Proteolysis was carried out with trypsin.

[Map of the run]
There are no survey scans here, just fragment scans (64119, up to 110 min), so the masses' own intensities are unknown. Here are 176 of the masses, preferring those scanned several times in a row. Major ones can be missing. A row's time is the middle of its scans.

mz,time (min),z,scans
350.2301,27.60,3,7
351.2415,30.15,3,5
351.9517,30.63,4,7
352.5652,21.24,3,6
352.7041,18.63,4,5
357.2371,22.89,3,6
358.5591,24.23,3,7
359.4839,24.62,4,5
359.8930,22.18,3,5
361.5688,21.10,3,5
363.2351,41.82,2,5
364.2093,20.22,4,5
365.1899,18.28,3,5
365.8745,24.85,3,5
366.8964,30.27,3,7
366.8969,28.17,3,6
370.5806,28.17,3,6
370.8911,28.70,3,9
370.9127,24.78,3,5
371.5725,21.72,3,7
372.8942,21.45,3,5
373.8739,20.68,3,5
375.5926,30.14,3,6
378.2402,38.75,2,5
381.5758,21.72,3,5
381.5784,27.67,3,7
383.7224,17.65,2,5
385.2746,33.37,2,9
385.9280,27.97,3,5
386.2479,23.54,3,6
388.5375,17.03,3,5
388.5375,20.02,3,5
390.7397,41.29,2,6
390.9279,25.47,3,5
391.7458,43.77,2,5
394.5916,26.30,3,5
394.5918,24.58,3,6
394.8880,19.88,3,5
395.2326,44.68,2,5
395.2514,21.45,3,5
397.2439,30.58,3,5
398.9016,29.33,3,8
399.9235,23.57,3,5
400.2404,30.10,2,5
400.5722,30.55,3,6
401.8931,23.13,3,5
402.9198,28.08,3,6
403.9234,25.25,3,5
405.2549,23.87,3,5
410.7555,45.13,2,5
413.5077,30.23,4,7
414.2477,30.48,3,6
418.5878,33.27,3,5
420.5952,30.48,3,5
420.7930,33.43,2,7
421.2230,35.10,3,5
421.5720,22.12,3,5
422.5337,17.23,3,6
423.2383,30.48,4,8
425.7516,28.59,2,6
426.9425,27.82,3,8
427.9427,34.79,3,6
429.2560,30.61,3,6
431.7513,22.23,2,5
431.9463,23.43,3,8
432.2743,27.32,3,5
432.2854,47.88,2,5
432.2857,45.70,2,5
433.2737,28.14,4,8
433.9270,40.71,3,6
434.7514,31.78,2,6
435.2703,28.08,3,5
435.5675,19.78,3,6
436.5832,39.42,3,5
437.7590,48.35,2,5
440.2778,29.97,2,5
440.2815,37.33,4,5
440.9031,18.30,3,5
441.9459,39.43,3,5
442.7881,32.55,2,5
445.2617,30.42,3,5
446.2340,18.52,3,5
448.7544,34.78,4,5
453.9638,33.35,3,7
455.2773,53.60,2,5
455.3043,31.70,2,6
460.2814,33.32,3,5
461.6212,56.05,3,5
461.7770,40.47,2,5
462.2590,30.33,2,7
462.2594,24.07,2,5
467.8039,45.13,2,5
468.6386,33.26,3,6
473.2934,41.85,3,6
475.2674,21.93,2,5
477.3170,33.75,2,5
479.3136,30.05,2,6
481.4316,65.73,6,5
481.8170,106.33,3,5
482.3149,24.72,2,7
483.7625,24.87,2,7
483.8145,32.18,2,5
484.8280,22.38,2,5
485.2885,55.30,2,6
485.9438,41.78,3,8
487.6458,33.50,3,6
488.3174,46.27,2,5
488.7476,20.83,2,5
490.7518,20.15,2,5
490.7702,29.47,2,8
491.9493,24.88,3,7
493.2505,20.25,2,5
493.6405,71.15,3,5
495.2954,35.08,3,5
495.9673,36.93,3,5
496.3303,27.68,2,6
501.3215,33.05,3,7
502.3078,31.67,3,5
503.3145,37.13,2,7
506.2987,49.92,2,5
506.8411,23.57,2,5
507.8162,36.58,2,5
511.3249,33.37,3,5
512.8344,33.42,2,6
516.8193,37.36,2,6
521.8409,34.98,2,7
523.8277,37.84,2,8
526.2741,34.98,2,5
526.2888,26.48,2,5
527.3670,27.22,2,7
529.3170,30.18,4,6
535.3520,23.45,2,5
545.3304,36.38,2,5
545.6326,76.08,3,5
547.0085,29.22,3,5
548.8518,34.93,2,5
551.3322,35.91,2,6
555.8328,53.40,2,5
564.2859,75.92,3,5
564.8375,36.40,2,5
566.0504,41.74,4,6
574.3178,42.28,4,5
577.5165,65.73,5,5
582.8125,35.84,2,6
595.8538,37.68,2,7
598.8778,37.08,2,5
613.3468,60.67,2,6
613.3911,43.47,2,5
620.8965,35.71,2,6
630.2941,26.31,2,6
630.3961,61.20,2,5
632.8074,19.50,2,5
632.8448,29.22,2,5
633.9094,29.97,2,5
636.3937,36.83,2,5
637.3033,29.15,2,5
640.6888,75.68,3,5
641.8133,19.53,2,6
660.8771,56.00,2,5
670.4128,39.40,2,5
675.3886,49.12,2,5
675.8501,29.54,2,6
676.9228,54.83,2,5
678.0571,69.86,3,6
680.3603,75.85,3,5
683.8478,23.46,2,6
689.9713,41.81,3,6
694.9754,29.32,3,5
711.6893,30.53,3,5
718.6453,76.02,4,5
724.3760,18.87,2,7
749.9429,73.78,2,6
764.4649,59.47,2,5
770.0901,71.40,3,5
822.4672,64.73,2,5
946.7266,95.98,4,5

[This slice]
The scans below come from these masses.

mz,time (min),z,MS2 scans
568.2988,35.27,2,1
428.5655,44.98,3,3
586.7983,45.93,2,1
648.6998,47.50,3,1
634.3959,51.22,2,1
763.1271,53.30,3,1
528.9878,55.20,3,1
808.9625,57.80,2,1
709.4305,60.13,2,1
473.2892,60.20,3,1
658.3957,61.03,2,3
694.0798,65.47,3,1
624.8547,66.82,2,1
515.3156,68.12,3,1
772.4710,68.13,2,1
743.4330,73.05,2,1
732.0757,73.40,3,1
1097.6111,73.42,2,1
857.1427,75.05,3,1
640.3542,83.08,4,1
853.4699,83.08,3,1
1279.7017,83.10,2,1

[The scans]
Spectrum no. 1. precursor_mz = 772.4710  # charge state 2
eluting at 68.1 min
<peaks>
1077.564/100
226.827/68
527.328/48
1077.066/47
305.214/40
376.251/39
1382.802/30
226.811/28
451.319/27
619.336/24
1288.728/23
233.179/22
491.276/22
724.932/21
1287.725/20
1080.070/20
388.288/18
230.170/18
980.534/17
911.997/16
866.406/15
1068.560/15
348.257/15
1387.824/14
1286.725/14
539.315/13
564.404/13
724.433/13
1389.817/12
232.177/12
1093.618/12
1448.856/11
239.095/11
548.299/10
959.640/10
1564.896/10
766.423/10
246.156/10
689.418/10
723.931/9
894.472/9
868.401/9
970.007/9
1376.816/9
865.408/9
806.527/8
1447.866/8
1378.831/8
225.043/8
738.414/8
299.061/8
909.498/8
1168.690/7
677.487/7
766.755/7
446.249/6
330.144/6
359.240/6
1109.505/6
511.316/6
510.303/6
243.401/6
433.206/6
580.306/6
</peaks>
First choice: (tmtpro)-AYAQELLK(tmtpro)
Chance of being right: 0.99
Annotated peaks:
305.21	whole tag
348.26	a1
376.25	b1
451.32	y1
511.32	a2
539.32	b2
564.40	y2
677.49	y3
738.41	b4
806.53	y4
980.53	b6
1093.62	b7
1168.69	y7

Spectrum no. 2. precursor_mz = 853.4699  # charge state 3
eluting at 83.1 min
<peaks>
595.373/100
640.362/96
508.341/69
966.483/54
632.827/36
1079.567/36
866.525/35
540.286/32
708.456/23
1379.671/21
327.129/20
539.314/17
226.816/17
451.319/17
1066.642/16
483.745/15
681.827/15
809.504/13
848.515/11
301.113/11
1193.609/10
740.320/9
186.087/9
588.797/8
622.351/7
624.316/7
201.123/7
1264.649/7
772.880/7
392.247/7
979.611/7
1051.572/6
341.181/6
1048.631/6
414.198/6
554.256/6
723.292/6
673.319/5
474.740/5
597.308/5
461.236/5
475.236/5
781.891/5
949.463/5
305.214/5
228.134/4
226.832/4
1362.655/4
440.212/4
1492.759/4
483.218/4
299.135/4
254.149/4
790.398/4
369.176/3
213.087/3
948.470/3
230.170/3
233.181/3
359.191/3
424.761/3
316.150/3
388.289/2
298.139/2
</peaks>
First choice: (tmtpro)-SFTPDNINADISLGTLSGK(tmtpro)
Chance of being right: 0.99
Annotated peaks:
186.09	internal-NA
201.12	internal-IS
213.09	internal-PD
228.13	internal-NI
298.14	internal-DIS-H2O
301.11	internal-NAD
305.21	whole tag
316.15	internal-DIS
327.13	internal-PDN
359.19	internal-SLGT
392.25	b1
414.20	internal-INAD
424.76	y6-H2O(2+)
440.21	internal-PDNI
451.32	y1
508.34	y2
539.31	b2
554.26	internal-PDNIN
595.37	y3
622.35	b3-H2O
640.36	b3
708.46	y4
809.50	y5
848.52	y6-H2O
866.53	y6
948.47	b6-H2O
949.46	b6-NH3
966.48	b6
979.61	y7
1048.63	y8-H2O
1051.57	a7
1066.64	y8
1079.57	b7
1193.61	b8
1264.65	b9
1362.66	b10-NH3
1379.67	b10
1492.76	b11

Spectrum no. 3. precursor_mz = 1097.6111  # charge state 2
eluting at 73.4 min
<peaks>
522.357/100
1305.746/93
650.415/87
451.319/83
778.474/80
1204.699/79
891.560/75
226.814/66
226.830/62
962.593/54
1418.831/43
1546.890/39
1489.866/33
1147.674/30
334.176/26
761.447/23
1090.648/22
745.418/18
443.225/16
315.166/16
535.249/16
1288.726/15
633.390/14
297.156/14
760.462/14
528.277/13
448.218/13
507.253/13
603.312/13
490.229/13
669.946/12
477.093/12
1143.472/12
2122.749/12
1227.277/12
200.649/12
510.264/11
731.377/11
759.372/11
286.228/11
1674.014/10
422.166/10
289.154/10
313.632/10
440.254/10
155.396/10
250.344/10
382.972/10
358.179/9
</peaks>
First choice: GYINSLGALTGGQALQQAK(tmtpro)
Chance of being right: 0.99
Annotated peaks:
297.16	internal-INS-H2O
315.17	internal-INS
334.18	b3
448.22	b4
451.32	y1
507.25	a5
522.36	y2
535.25	b5
633.39	y3-NH3
650.42	y3
759.37	b8-NH3
760.46	y4-H2O
761.45	y4-NH3
778.47	y4
891.56	y5
962.59	y6
1090.65	y7
1147.67	y8
1204.70	y9
1288.73	y10-NH3
1305.75	y10
1418.83	y11
1489.87	y12
1546.89	y13

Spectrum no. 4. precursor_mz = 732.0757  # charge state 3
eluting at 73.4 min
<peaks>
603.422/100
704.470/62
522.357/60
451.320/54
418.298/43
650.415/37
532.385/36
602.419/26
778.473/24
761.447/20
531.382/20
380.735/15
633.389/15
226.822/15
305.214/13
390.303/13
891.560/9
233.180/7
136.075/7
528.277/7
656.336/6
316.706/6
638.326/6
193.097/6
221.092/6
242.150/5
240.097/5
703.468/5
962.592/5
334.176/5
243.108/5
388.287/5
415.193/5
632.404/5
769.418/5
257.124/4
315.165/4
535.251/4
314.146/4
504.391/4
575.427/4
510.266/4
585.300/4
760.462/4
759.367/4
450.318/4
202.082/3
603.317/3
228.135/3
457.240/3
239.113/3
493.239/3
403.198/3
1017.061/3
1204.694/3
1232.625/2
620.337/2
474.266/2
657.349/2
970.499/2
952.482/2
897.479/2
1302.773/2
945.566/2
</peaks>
Same neutral mass as scan 3, at another charge and at about the same time. The peaks in common include that scan's b5, y1, y2, y3, y4, y5, y6 and y9.
First choice: GYINSLGALTGGQALQQAK(tmtpro)
Chance of being right: 0.99
Annotated peaks:
136.08	Y immonium
193.10	a2
221.09	b2
242.15	internal-LGA
243.11	internal-GGQ
257.12	internal-GQA
305.21	whole tag
314.15	internal-GGQA
315.17	internal-INS
334.18	b3
451.32	y1
522.36	y2
535.25	b5
632.40	y3-H2O
633.39	y3-NH3
650.42	y3
759.37	b8-NH3
760.46	y4-H2O
761.45	y4-NH3
778.47	y4
891.56	y5
945.57	y6-NH3
962.59	y6
1204.69	y9
1232.63	b13

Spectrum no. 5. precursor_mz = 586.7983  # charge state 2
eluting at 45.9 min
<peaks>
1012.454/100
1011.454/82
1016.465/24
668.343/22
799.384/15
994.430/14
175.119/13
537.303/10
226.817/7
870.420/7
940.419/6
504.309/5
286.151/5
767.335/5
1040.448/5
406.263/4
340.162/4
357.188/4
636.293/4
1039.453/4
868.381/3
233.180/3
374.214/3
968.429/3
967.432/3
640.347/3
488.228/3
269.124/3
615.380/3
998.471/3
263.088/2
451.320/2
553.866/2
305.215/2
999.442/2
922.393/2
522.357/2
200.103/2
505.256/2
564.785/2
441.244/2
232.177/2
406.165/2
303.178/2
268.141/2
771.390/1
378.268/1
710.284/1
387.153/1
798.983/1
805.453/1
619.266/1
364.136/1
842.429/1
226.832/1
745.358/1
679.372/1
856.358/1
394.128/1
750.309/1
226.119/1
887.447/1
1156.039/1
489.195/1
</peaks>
First choice: (tmtpro)-TMMMAQR
Chance of being right: 0.99
Annotated peaks:
175.12	y1
286.15	y2-NH3
303.18	y2
305.22	whole tag
357.19	y3-NH3
374.21	y3
378.27	a1
394.13	internal-MMM
406.26	b1
488.23	y4-NH3
505.26	y4
537.30	b2
619.27	y5-NH3
636.29	y5
640.35	a3
668.34	b3
750.31	y6-NH3
767.34	y6
771.39	a4
799.38	b4
842.43	a5
870.42	b5
998.47	b6

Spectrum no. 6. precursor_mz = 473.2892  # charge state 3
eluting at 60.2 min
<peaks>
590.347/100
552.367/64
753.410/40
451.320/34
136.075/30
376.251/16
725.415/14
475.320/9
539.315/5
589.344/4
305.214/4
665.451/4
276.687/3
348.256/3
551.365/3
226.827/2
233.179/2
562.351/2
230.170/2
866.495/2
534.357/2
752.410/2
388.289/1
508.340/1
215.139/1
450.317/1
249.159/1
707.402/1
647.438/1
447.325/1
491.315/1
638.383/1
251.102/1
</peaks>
First choice: (tmtpro)-AVDYITK(tmtpro)
Chance of being right: 0.98
Annotated peaks:
136.08	Y immonium
215.14	internal-IT
276.69	y2(2+)
305.21	whole tag
348.26	a1
376.25	b1
447.33	a2
451.32	y1
475.32	b2
534.36	y2-H2O
552.37	y2
562.35	a3
590.35	b3
647.44	y3-H2O
665.45	y3
725.42	a4
753.41	b4
866.50	b5

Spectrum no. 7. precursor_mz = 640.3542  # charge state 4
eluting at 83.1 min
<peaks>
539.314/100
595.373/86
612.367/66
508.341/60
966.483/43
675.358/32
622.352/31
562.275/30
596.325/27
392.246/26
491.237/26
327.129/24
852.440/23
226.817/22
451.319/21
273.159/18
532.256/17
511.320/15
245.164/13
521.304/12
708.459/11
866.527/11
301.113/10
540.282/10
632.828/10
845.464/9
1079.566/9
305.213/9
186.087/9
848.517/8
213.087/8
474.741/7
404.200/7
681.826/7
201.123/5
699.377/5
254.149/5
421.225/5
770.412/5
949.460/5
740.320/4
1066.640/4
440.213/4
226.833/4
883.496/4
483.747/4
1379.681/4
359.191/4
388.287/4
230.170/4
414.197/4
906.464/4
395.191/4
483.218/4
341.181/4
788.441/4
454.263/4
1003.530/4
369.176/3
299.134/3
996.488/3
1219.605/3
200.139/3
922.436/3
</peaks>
The same neutral mass as scan 2, at another charge and at about the same time. Shared peaks include scan 2's b7, b10, y1, y2, y3, y4, y6 and y8.
First choice: (tmtpro)-SFTPDNINADISLGTLSGK(tmtpro)
Chance of being right: 0.99
Annotated peaks:
186.09	internal-NA
201.12	internal-IS
213.09	internal-PD
301.11	internal-NAD
305.21	whole tag
327.13	internal-PDN
359.19	internal-SLGT
392.25	b1
414.20	internal-INAD
440.21	internal-PDNI
451.32	y1
508.34	y2
511.32	a2
521.30	b2-H2O
539.31	b2
595.37	y3
612.37	a3
622.35	b3-H2O
708.46	y4
788.44	y13-NH3(2+)
845.46	y14-NH3(2+)
848.52	y6-H2O
852.44	b5
866.53	y6
949.46	b6-NH3
966.48	b6
1066.64	y8
1079.57	b7
1379.68	b10

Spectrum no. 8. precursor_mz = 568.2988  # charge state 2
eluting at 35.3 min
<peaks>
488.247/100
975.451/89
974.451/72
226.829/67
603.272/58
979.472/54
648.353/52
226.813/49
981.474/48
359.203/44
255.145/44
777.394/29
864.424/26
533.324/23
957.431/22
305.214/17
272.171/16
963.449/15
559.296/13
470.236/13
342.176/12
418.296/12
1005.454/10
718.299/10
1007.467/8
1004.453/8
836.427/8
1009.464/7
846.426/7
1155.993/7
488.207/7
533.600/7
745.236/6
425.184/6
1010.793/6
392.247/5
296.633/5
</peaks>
First choice: (tmtpro)-IDDESPR
Chance of being right: 0.99
Annotated peaks:
255.15	y2-NH3
272.17	y2
305.21	whole tag
342.18	y3-NH3
359.20	y3
418.30	b1
470.24	y4-H2O
488.25	y4
533.32	b2
559.30	prec-H2O(2+)
603.27	y5
648.35	b3
718.30	y6
777.39	b4
836.43	a5
864.42	b5

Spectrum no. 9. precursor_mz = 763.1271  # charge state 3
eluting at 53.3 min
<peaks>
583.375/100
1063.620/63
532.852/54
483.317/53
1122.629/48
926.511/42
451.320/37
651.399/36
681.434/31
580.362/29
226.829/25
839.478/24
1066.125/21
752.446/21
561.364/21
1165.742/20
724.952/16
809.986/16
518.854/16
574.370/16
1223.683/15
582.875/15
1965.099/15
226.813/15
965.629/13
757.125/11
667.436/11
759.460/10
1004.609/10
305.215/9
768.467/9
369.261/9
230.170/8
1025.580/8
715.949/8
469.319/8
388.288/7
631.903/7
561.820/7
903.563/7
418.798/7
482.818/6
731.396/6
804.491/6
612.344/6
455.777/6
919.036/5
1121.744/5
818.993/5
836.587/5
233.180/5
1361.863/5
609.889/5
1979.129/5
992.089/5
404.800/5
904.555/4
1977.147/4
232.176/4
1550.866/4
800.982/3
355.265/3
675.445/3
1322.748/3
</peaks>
First choice: (tmtpro)-K(tmtpro)VEVTPVSSTAEK(tmtpro)
Chance of being right: 0.99
Annotated peaks:
305.22	whole tag
369.26	b1(2+)
418.80	b2(2+)
451.32	y1
483.32	b3(2+)
532.85	b4(2+)
561.82	y8(2+)
574.37	b5-H2O(2+)
580.36	y2
583.38	b5(2+)
612.34	y9(2+)
631.90	b6(2+)
651.40	y3
681.43	b7(2+)
715.95	b8-H2O(2+)
724.95	b8(2+)
752.45	y4
757.13	prec-H2O(3+)
759.46	b9-H2O(2+)
768.47	b9(2+)
809.99	b10-H2O(2+)
818.99	b10(2+)
836.59	b2
839.48	y5
919.04	b12(2+)
926.51	y6
965.63	b3
1025.58	y7
1122.63	y8
1165.74	b5
1223.68	y9
1322.75	y10
1361.86	b7
1550.87	y12

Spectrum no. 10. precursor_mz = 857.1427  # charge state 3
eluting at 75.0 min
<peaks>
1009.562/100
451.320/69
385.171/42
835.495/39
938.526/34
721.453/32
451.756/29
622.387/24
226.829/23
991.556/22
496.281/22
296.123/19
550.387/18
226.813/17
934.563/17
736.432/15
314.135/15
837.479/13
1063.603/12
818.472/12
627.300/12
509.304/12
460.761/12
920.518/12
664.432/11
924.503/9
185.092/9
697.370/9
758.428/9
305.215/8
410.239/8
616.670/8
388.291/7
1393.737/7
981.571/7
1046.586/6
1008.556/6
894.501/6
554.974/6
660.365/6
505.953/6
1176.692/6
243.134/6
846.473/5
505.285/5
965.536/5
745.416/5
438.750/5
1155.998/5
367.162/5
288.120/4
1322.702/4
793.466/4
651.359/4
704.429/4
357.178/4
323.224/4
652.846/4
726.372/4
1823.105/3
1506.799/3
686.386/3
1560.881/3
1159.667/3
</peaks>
First choice: (tmtpro)-FGINTTAPSEALEVNGNVK(tmtpro)
Chance of being right: 0.99
Annotated peaks:
185.09	internal-PS
243.13	internal-LE
288.12	internal-SEA
296.12	internal-PSE-H2O
305.22	whole tag
314.14	internal-PSE
357.18	internal-TAPS
385.17	internal-APSE
451.32	y1
509.30	b2
550.39	y2
622.39	b3
627.30	internal-PSEALE
664.43	y3
704.43	y4-NH3
721.45	y4
736.43	b4
818.47	y5-NH3
835.50	y5
837.48	b5
920.52	b6-H2O
934.56	y6
938.53	b6
981.57	a7
991.56	b7-H2O
1009.56	b7
1046.59	y7-NH3
1063.60	y7
1159.67	y8-NH3
1176.69	y8
1322.70	b10
1393.74	b11
1506.80	b12

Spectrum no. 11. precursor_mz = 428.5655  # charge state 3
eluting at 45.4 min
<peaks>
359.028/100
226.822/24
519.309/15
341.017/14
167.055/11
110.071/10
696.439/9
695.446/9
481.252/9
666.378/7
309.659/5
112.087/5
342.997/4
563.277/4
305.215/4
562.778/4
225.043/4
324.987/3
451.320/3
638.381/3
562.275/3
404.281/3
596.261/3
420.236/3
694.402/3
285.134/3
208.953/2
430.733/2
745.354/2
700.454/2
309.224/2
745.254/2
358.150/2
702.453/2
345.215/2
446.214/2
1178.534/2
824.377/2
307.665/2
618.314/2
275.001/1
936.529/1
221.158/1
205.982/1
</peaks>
First choice: not identified

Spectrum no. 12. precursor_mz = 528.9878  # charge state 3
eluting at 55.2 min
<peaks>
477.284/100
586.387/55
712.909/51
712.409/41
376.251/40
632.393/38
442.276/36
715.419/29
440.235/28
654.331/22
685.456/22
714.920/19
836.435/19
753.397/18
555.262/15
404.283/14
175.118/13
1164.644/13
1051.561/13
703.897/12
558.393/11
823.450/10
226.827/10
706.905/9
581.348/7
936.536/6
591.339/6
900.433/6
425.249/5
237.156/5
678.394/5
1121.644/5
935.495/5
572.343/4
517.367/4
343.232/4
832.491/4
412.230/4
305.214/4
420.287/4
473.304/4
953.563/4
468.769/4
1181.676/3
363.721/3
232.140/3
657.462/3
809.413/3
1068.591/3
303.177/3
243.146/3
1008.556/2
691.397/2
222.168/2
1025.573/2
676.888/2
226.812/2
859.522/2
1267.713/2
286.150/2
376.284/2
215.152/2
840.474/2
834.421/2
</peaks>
First choice: (tmtpro)-VIDINQRPIGR
Chance of being right: 0.99
Annotated peaks:
175.12	y1
232.14	y2
305.21	whole tag
363.72	y6(2+)
376.28	a1
404.28	b1
412.23	y7-NH3(2+)
425.25	y4-NH3
442.28	y4
468.77	y8-NH3(2+)
477.28	y8(2+)
517.37	b2
572.34	b7(2+)
581.35	y5-NH3
591.34	y10(2+)
632.39	b3
823.45	y7-NH3
840.47	y7
859.52	b5
936.54	y8-NH3
953.56	y8
1051.56	y9-NH3
1068.59	y9
1164.64	y10-NH3
1181.68	y10
Probable second peptide in the scan: (tmtpro)-APLVM(ox)VVDHQR (3+, m/z 528.97): y2 303.18, y3 440.24, b2 473.30, y4 555.26, b3 586.39, y5 654.33, b4 685.46, y6 753.40, b5 832.49, y7 900.43

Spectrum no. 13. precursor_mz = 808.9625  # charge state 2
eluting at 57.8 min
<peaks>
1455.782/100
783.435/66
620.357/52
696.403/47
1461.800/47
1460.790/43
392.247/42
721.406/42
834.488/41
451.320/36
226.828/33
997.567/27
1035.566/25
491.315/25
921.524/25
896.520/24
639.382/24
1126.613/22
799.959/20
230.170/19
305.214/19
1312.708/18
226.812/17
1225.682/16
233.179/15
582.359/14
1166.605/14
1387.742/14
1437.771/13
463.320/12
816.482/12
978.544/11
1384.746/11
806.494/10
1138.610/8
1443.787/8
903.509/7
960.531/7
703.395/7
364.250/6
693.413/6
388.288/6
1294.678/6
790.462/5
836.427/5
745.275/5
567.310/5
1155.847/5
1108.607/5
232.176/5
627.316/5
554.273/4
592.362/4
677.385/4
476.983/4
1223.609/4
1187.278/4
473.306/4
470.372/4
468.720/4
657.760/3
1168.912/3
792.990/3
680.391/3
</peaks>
First choice: (tmtpro)-SVETLSGGMK(tmtpro)
Chance of being right: 0.99
Annotated peaks:
305.21	whole tag
364.25	a1
392.25	b1
451.32	y1
463.32	a2
473.31	b2-H2O
491.32	b2
582.36	y2
592.36	a3
620.36	b3
639.38	y3
693.41	a4
696.40	y4
703.40	b4-H2O
721.41	b4
783.44	y5
799.96	prec-H2O(2+)
806.49	a5
816.48	b5-H2O
834.49	b5
896.52	y6
903.51	b6-H2O
921.52	b6
960.53	b7-H2O
978.54	b7
997.57	y7
1035.57	b8
1108.61	y8-H2O
1126.61	y8
1138.61	a9
1166.61	b9
1225.68	y9

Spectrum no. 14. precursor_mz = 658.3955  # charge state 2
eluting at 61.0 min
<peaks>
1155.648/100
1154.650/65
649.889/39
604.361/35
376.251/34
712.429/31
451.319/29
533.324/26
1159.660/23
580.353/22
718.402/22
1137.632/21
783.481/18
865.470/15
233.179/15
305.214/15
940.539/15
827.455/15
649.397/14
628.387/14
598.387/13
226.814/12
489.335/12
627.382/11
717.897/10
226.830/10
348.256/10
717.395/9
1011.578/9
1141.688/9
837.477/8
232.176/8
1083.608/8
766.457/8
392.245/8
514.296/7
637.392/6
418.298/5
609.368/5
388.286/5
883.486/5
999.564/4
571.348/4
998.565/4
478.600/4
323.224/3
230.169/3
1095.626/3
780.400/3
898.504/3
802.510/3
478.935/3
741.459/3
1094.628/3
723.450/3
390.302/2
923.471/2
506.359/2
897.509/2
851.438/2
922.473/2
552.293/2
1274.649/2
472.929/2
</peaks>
First choice: none found

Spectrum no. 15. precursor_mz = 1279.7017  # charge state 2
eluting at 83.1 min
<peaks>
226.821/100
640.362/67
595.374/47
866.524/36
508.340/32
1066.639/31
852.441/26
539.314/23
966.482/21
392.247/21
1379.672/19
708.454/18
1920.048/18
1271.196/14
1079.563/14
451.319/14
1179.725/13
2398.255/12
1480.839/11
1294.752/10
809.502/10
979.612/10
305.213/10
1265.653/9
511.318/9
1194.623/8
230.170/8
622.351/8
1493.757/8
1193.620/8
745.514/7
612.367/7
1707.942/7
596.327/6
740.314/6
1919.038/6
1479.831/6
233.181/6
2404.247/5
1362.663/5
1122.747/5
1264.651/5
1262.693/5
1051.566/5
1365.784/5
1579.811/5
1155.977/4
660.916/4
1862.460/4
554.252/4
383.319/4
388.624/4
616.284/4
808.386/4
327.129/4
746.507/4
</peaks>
The same neutral mass as scan 2, at another charge and at about the same time. Recurring here: that scan's y1, y2, y3, y4, y5, y6, y7 and y8.
First choice: (tmtpro)-SFTPDNINADISLGTLSGK(tmtpro)
Chance of being right: 0.99
Annotated peaks:
305.21	whole tag
327.13	internal-PDN
392.25	b1
451.32	y1
508.34	y2
511.32	a2
539.31	b2
554.25	internal-PDNIN
595.37	y3
612.37	a3
622.35	b3-H2O
640.36	b3
708.45	y4
809.50	y5
852.44	b5
866.52	y6
966.48	b6
979.61	y7
1051.57	a7
1066.64	y8
1079.56	b7
1179.73	y9
1193.62	b8
1194.62	b8 13C
1264.65	b9
1271.20	prec-NH3(2+)
1294.75	y10
1365.78	y11
1379.67	b10
1479.83	y12
1919.04	y16

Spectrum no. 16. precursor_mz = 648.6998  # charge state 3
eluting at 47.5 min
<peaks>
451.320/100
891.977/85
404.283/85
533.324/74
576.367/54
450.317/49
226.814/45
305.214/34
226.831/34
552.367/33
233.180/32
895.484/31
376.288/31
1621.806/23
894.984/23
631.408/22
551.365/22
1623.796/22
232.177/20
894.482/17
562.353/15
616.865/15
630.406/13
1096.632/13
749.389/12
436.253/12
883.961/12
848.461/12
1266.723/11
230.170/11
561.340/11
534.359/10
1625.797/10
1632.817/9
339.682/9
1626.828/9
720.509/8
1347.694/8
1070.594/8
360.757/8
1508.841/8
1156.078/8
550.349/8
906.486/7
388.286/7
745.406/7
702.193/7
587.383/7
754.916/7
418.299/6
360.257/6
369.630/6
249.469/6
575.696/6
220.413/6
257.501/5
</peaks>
First choice: (tmtpro)-MQNAVSSSDK(tmtpro)IR
Chance of being right: 0.90
Annotated peaks:
305.21	whole tag
360.76	y3(2+)
436.25	b1
720.51	y3
749.39	b4
754.92	y11(2+)
848.46	b5
1096.63	y7
1266.72	y9
1508.84	y11

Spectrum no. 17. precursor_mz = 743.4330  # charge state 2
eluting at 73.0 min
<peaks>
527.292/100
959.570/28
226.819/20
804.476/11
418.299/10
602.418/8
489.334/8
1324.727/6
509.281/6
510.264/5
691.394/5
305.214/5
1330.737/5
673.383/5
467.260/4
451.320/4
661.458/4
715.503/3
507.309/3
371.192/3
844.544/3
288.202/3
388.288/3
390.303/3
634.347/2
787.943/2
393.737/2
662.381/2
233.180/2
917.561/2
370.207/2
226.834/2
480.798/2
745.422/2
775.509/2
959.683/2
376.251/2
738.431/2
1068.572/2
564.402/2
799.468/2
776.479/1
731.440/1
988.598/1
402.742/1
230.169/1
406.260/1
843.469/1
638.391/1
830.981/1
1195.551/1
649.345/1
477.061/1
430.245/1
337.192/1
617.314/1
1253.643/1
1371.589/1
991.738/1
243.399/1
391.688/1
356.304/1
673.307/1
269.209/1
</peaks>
First choice: (tmtpro)-LALLEDPPASR
Chance of being right: 0.99
Annotated peaks:
305.21	whole tag
390.30	a1
418.30	b1
489.33	b2
509.28	y5-H2O
510.26	y5-NH3
527.29	y5
602.42	b3
715.50	b4
844.54	b5
959.57	b6
1068.57	y10

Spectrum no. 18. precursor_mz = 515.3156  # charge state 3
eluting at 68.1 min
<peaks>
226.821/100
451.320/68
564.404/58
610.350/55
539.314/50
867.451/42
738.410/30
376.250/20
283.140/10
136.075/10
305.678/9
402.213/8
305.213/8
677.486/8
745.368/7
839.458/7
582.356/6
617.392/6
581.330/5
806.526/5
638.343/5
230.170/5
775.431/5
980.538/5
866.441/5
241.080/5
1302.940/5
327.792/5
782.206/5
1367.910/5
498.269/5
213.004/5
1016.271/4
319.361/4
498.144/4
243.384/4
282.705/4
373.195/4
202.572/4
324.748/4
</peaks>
Same neutral mass as scan 1, at another charge and at about the same time. Recurring here: scan 1's b1, b2, b4, b6, y1, y2, y3 and y4.
First choice: (tmtpro)-AYAQELLK(tmtpro)
Chance of being right: 0.99
Annotated peaks:
136.08	Y immonium
282.71	y2(2+)
305.21	whole tag
376.25	b1
451.32	y1
539.31	b2
564.40	y2
582.36	a3
610.35	b3
677.49	y3
738.41	b4
806.53	y4
839.46	a5
867.45	b5
980.54	b6

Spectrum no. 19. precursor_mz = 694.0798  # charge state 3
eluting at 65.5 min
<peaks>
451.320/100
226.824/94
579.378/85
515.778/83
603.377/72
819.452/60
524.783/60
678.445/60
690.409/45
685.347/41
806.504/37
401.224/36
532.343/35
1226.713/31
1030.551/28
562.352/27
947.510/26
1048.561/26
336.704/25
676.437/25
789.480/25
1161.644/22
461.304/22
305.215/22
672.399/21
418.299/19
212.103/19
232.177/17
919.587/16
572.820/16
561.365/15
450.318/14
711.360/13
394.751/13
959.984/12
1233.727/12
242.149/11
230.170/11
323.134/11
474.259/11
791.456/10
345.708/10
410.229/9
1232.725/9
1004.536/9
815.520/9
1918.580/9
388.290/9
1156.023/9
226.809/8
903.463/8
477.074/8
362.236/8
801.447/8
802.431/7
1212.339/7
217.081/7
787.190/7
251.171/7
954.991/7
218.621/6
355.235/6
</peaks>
First choice: (tmtpro)-GVAASEQTLIQVQK(tmtpro)
Chance of being right: 0.99
Annotated peaks:
217.08	internal-SE
242.15	internal-IQ
305.22	whole tag
355.24	internal-LIQ
362.24	b1
451.32	y1
461.30	b2
532.34	b3
561.37	y2-H2O
562.35	y2-NH3
579.38	y2
603.38	b4
672.40	b5-H2O
678.45	y3
690.41	b5
789.48	y4-NH3
791.46	a6
801.45	b6-H2O
806.50	y4
819.45	b6
919.59	y5
947.51	b7
1030.55	b8-H2O
1048.56	b8
1161.64	b9

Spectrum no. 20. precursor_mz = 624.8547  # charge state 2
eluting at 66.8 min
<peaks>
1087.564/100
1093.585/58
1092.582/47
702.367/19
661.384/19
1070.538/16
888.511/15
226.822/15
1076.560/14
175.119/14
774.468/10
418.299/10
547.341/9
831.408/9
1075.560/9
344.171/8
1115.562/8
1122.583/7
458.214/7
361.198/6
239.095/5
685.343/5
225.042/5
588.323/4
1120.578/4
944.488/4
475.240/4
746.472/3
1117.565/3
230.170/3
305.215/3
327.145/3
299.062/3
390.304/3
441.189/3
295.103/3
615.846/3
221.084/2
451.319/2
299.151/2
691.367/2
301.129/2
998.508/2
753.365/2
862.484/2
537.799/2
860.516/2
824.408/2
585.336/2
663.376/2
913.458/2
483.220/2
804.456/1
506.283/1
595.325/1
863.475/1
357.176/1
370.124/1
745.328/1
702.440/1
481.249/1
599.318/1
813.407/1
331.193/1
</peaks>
First choice: (tmtpro)-LENLNWR
Chance of being right: 0.99
Annotated peaks:
175.12	y1
305.22	whole tag
344.17	y2-NH3
357.18	internal-ENL
361.20	y2
390.30	a1
418.30	b1
458.21	y3-NH3
475.24	y3
547.34	b2
588.32	y4
615.85	prec-H2O(2+)
661.38	b3
685.34	y5-NH3
702.37	y5
746.47	a4
774.47	b4
813.41	y6-H2O
831.41	y6
860.52	a5
888.51	b5

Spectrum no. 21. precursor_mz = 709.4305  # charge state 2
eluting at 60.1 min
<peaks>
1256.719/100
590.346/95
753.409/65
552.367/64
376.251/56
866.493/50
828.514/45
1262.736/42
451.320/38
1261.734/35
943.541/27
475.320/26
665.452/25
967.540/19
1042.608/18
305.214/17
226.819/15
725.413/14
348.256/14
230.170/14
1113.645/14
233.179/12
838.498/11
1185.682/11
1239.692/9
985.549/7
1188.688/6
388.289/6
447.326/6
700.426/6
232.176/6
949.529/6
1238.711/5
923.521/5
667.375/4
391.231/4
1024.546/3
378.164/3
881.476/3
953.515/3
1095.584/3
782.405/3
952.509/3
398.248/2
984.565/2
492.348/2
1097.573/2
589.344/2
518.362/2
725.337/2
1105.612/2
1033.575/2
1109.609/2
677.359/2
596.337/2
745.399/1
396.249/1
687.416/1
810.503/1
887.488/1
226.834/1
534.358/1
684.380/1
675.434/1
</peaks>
Same neutral mass as scan 6, at another charge and at about the same time. The peaks in common include scan 6's b1, b2, b3, b4, b5, y1, y2 and y3.
First choice: (tmtpro)-AVDYITK(tmtpro)
Chance of being right: 0.99
Annotated peaks:
305.21	whole tag
348.26	a1
376.25	b1
378.16	internal-VDY
447.33	a2
451.32	y1
475.32	b2
534.36	y2-H2O
552.37	y2
590.35	b3
665.45	y3
700.43	prec-H2O(2+)
725.41	a4
753.41	b4
810.50	y4-H2O
828.51	y4
838.50	a5
866.49	b5
943.54	y5
949.53	b6-H2O
967.54	b6
1042.61	y6

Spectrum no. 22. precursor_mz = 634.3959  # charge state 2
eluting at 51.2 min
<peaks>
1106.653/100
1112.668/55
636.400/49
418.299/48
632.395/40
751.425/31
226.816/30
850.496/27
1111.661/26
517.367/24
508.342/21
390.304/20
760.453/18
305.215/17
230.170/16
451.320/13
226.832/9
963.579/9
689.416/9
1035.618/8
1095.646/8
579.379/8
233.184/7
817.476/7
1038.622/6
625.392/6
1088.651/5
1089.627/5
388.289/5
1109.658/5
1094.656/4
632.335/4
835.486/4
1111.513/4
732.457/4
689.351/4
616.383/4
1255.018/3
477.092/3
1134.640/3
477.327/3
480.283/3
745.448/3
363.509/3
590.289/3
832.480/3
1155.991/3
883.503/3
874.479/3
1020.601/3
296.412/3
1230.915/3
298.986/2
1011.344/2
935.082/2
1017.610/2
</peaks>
First choice: (tmtpro)-LVDGAGK(tmtpro)
Chance of being right: 0.99
Annotated peaks:
305.22	whole tag
390.30	a1
418.30	b1
451.32	y1
508.34	y2
517.37	b2
579.38	y3
625.39	prec-H2O(2+)
632.40	b3
636.40	y4
689.42	b4
732.46	a5
751.43	y5
760.45	b5
817.48	b6
832.48	y6-H2O
850.50	y6

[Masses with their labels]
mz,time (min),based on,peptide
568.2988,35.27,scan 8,(tmtpro)-IDDESPR
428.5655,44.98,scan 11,unknown
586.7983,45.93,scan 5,(tmtpro)-TMMMAQR
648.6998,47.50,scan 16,(tmtpro)-MQNAVSSSDK(tmtpro)IR
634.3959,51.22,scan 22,(tmtpro)-LVDGAGK(tmtpro)
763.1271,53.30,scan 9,(tmtpro)-K(tmtpro)VEVTPVSSTAEK(tmtpro)
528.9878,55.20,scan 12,(tmtpro)-VIDINQRPIGR
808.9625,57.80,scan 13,(tmtpro)-SVETLSGGMK(tmtpro)
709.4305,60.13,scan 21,(tmtpro)-AVDYITK(tmtpro)
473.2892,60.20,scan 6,(tmtpro)-AVDYITK(tmtpro)
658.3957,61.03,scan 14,unknown
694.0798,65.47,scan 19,(tmtpro)-GVAASEQTLIQVQK(tmtpro)
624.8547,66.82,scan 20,(tmtpro)-LENLNWR
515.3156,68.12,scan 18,(tmtpro)-AYAQELLK(tmtpro)
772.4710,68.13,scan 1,(tmtpro)-AYAQELLK(tmtpro)
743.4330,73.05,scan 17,(tmtpro)-LALLEDPPASR
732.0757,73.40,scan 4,GYINSLGALTGGQALQQAK(tmtpro)
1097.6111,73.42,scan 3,GYINSLGALTGGQALQQAK(tmtpro)
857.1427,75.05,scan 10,(tmtpro)-FGINTTAPSEALEVNGNVK(tmtpro)
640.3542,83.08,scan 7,(tmtpro)-SFTPDNINADISLGTLSGK(tmtpro)
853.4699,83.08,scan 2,(tmtpro)-SFTPDNINADISLGTLSGK(tmtpro)
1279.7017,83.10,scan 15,(tmtpro)-SFTPDNINADISLGTLSGK(tmtpro)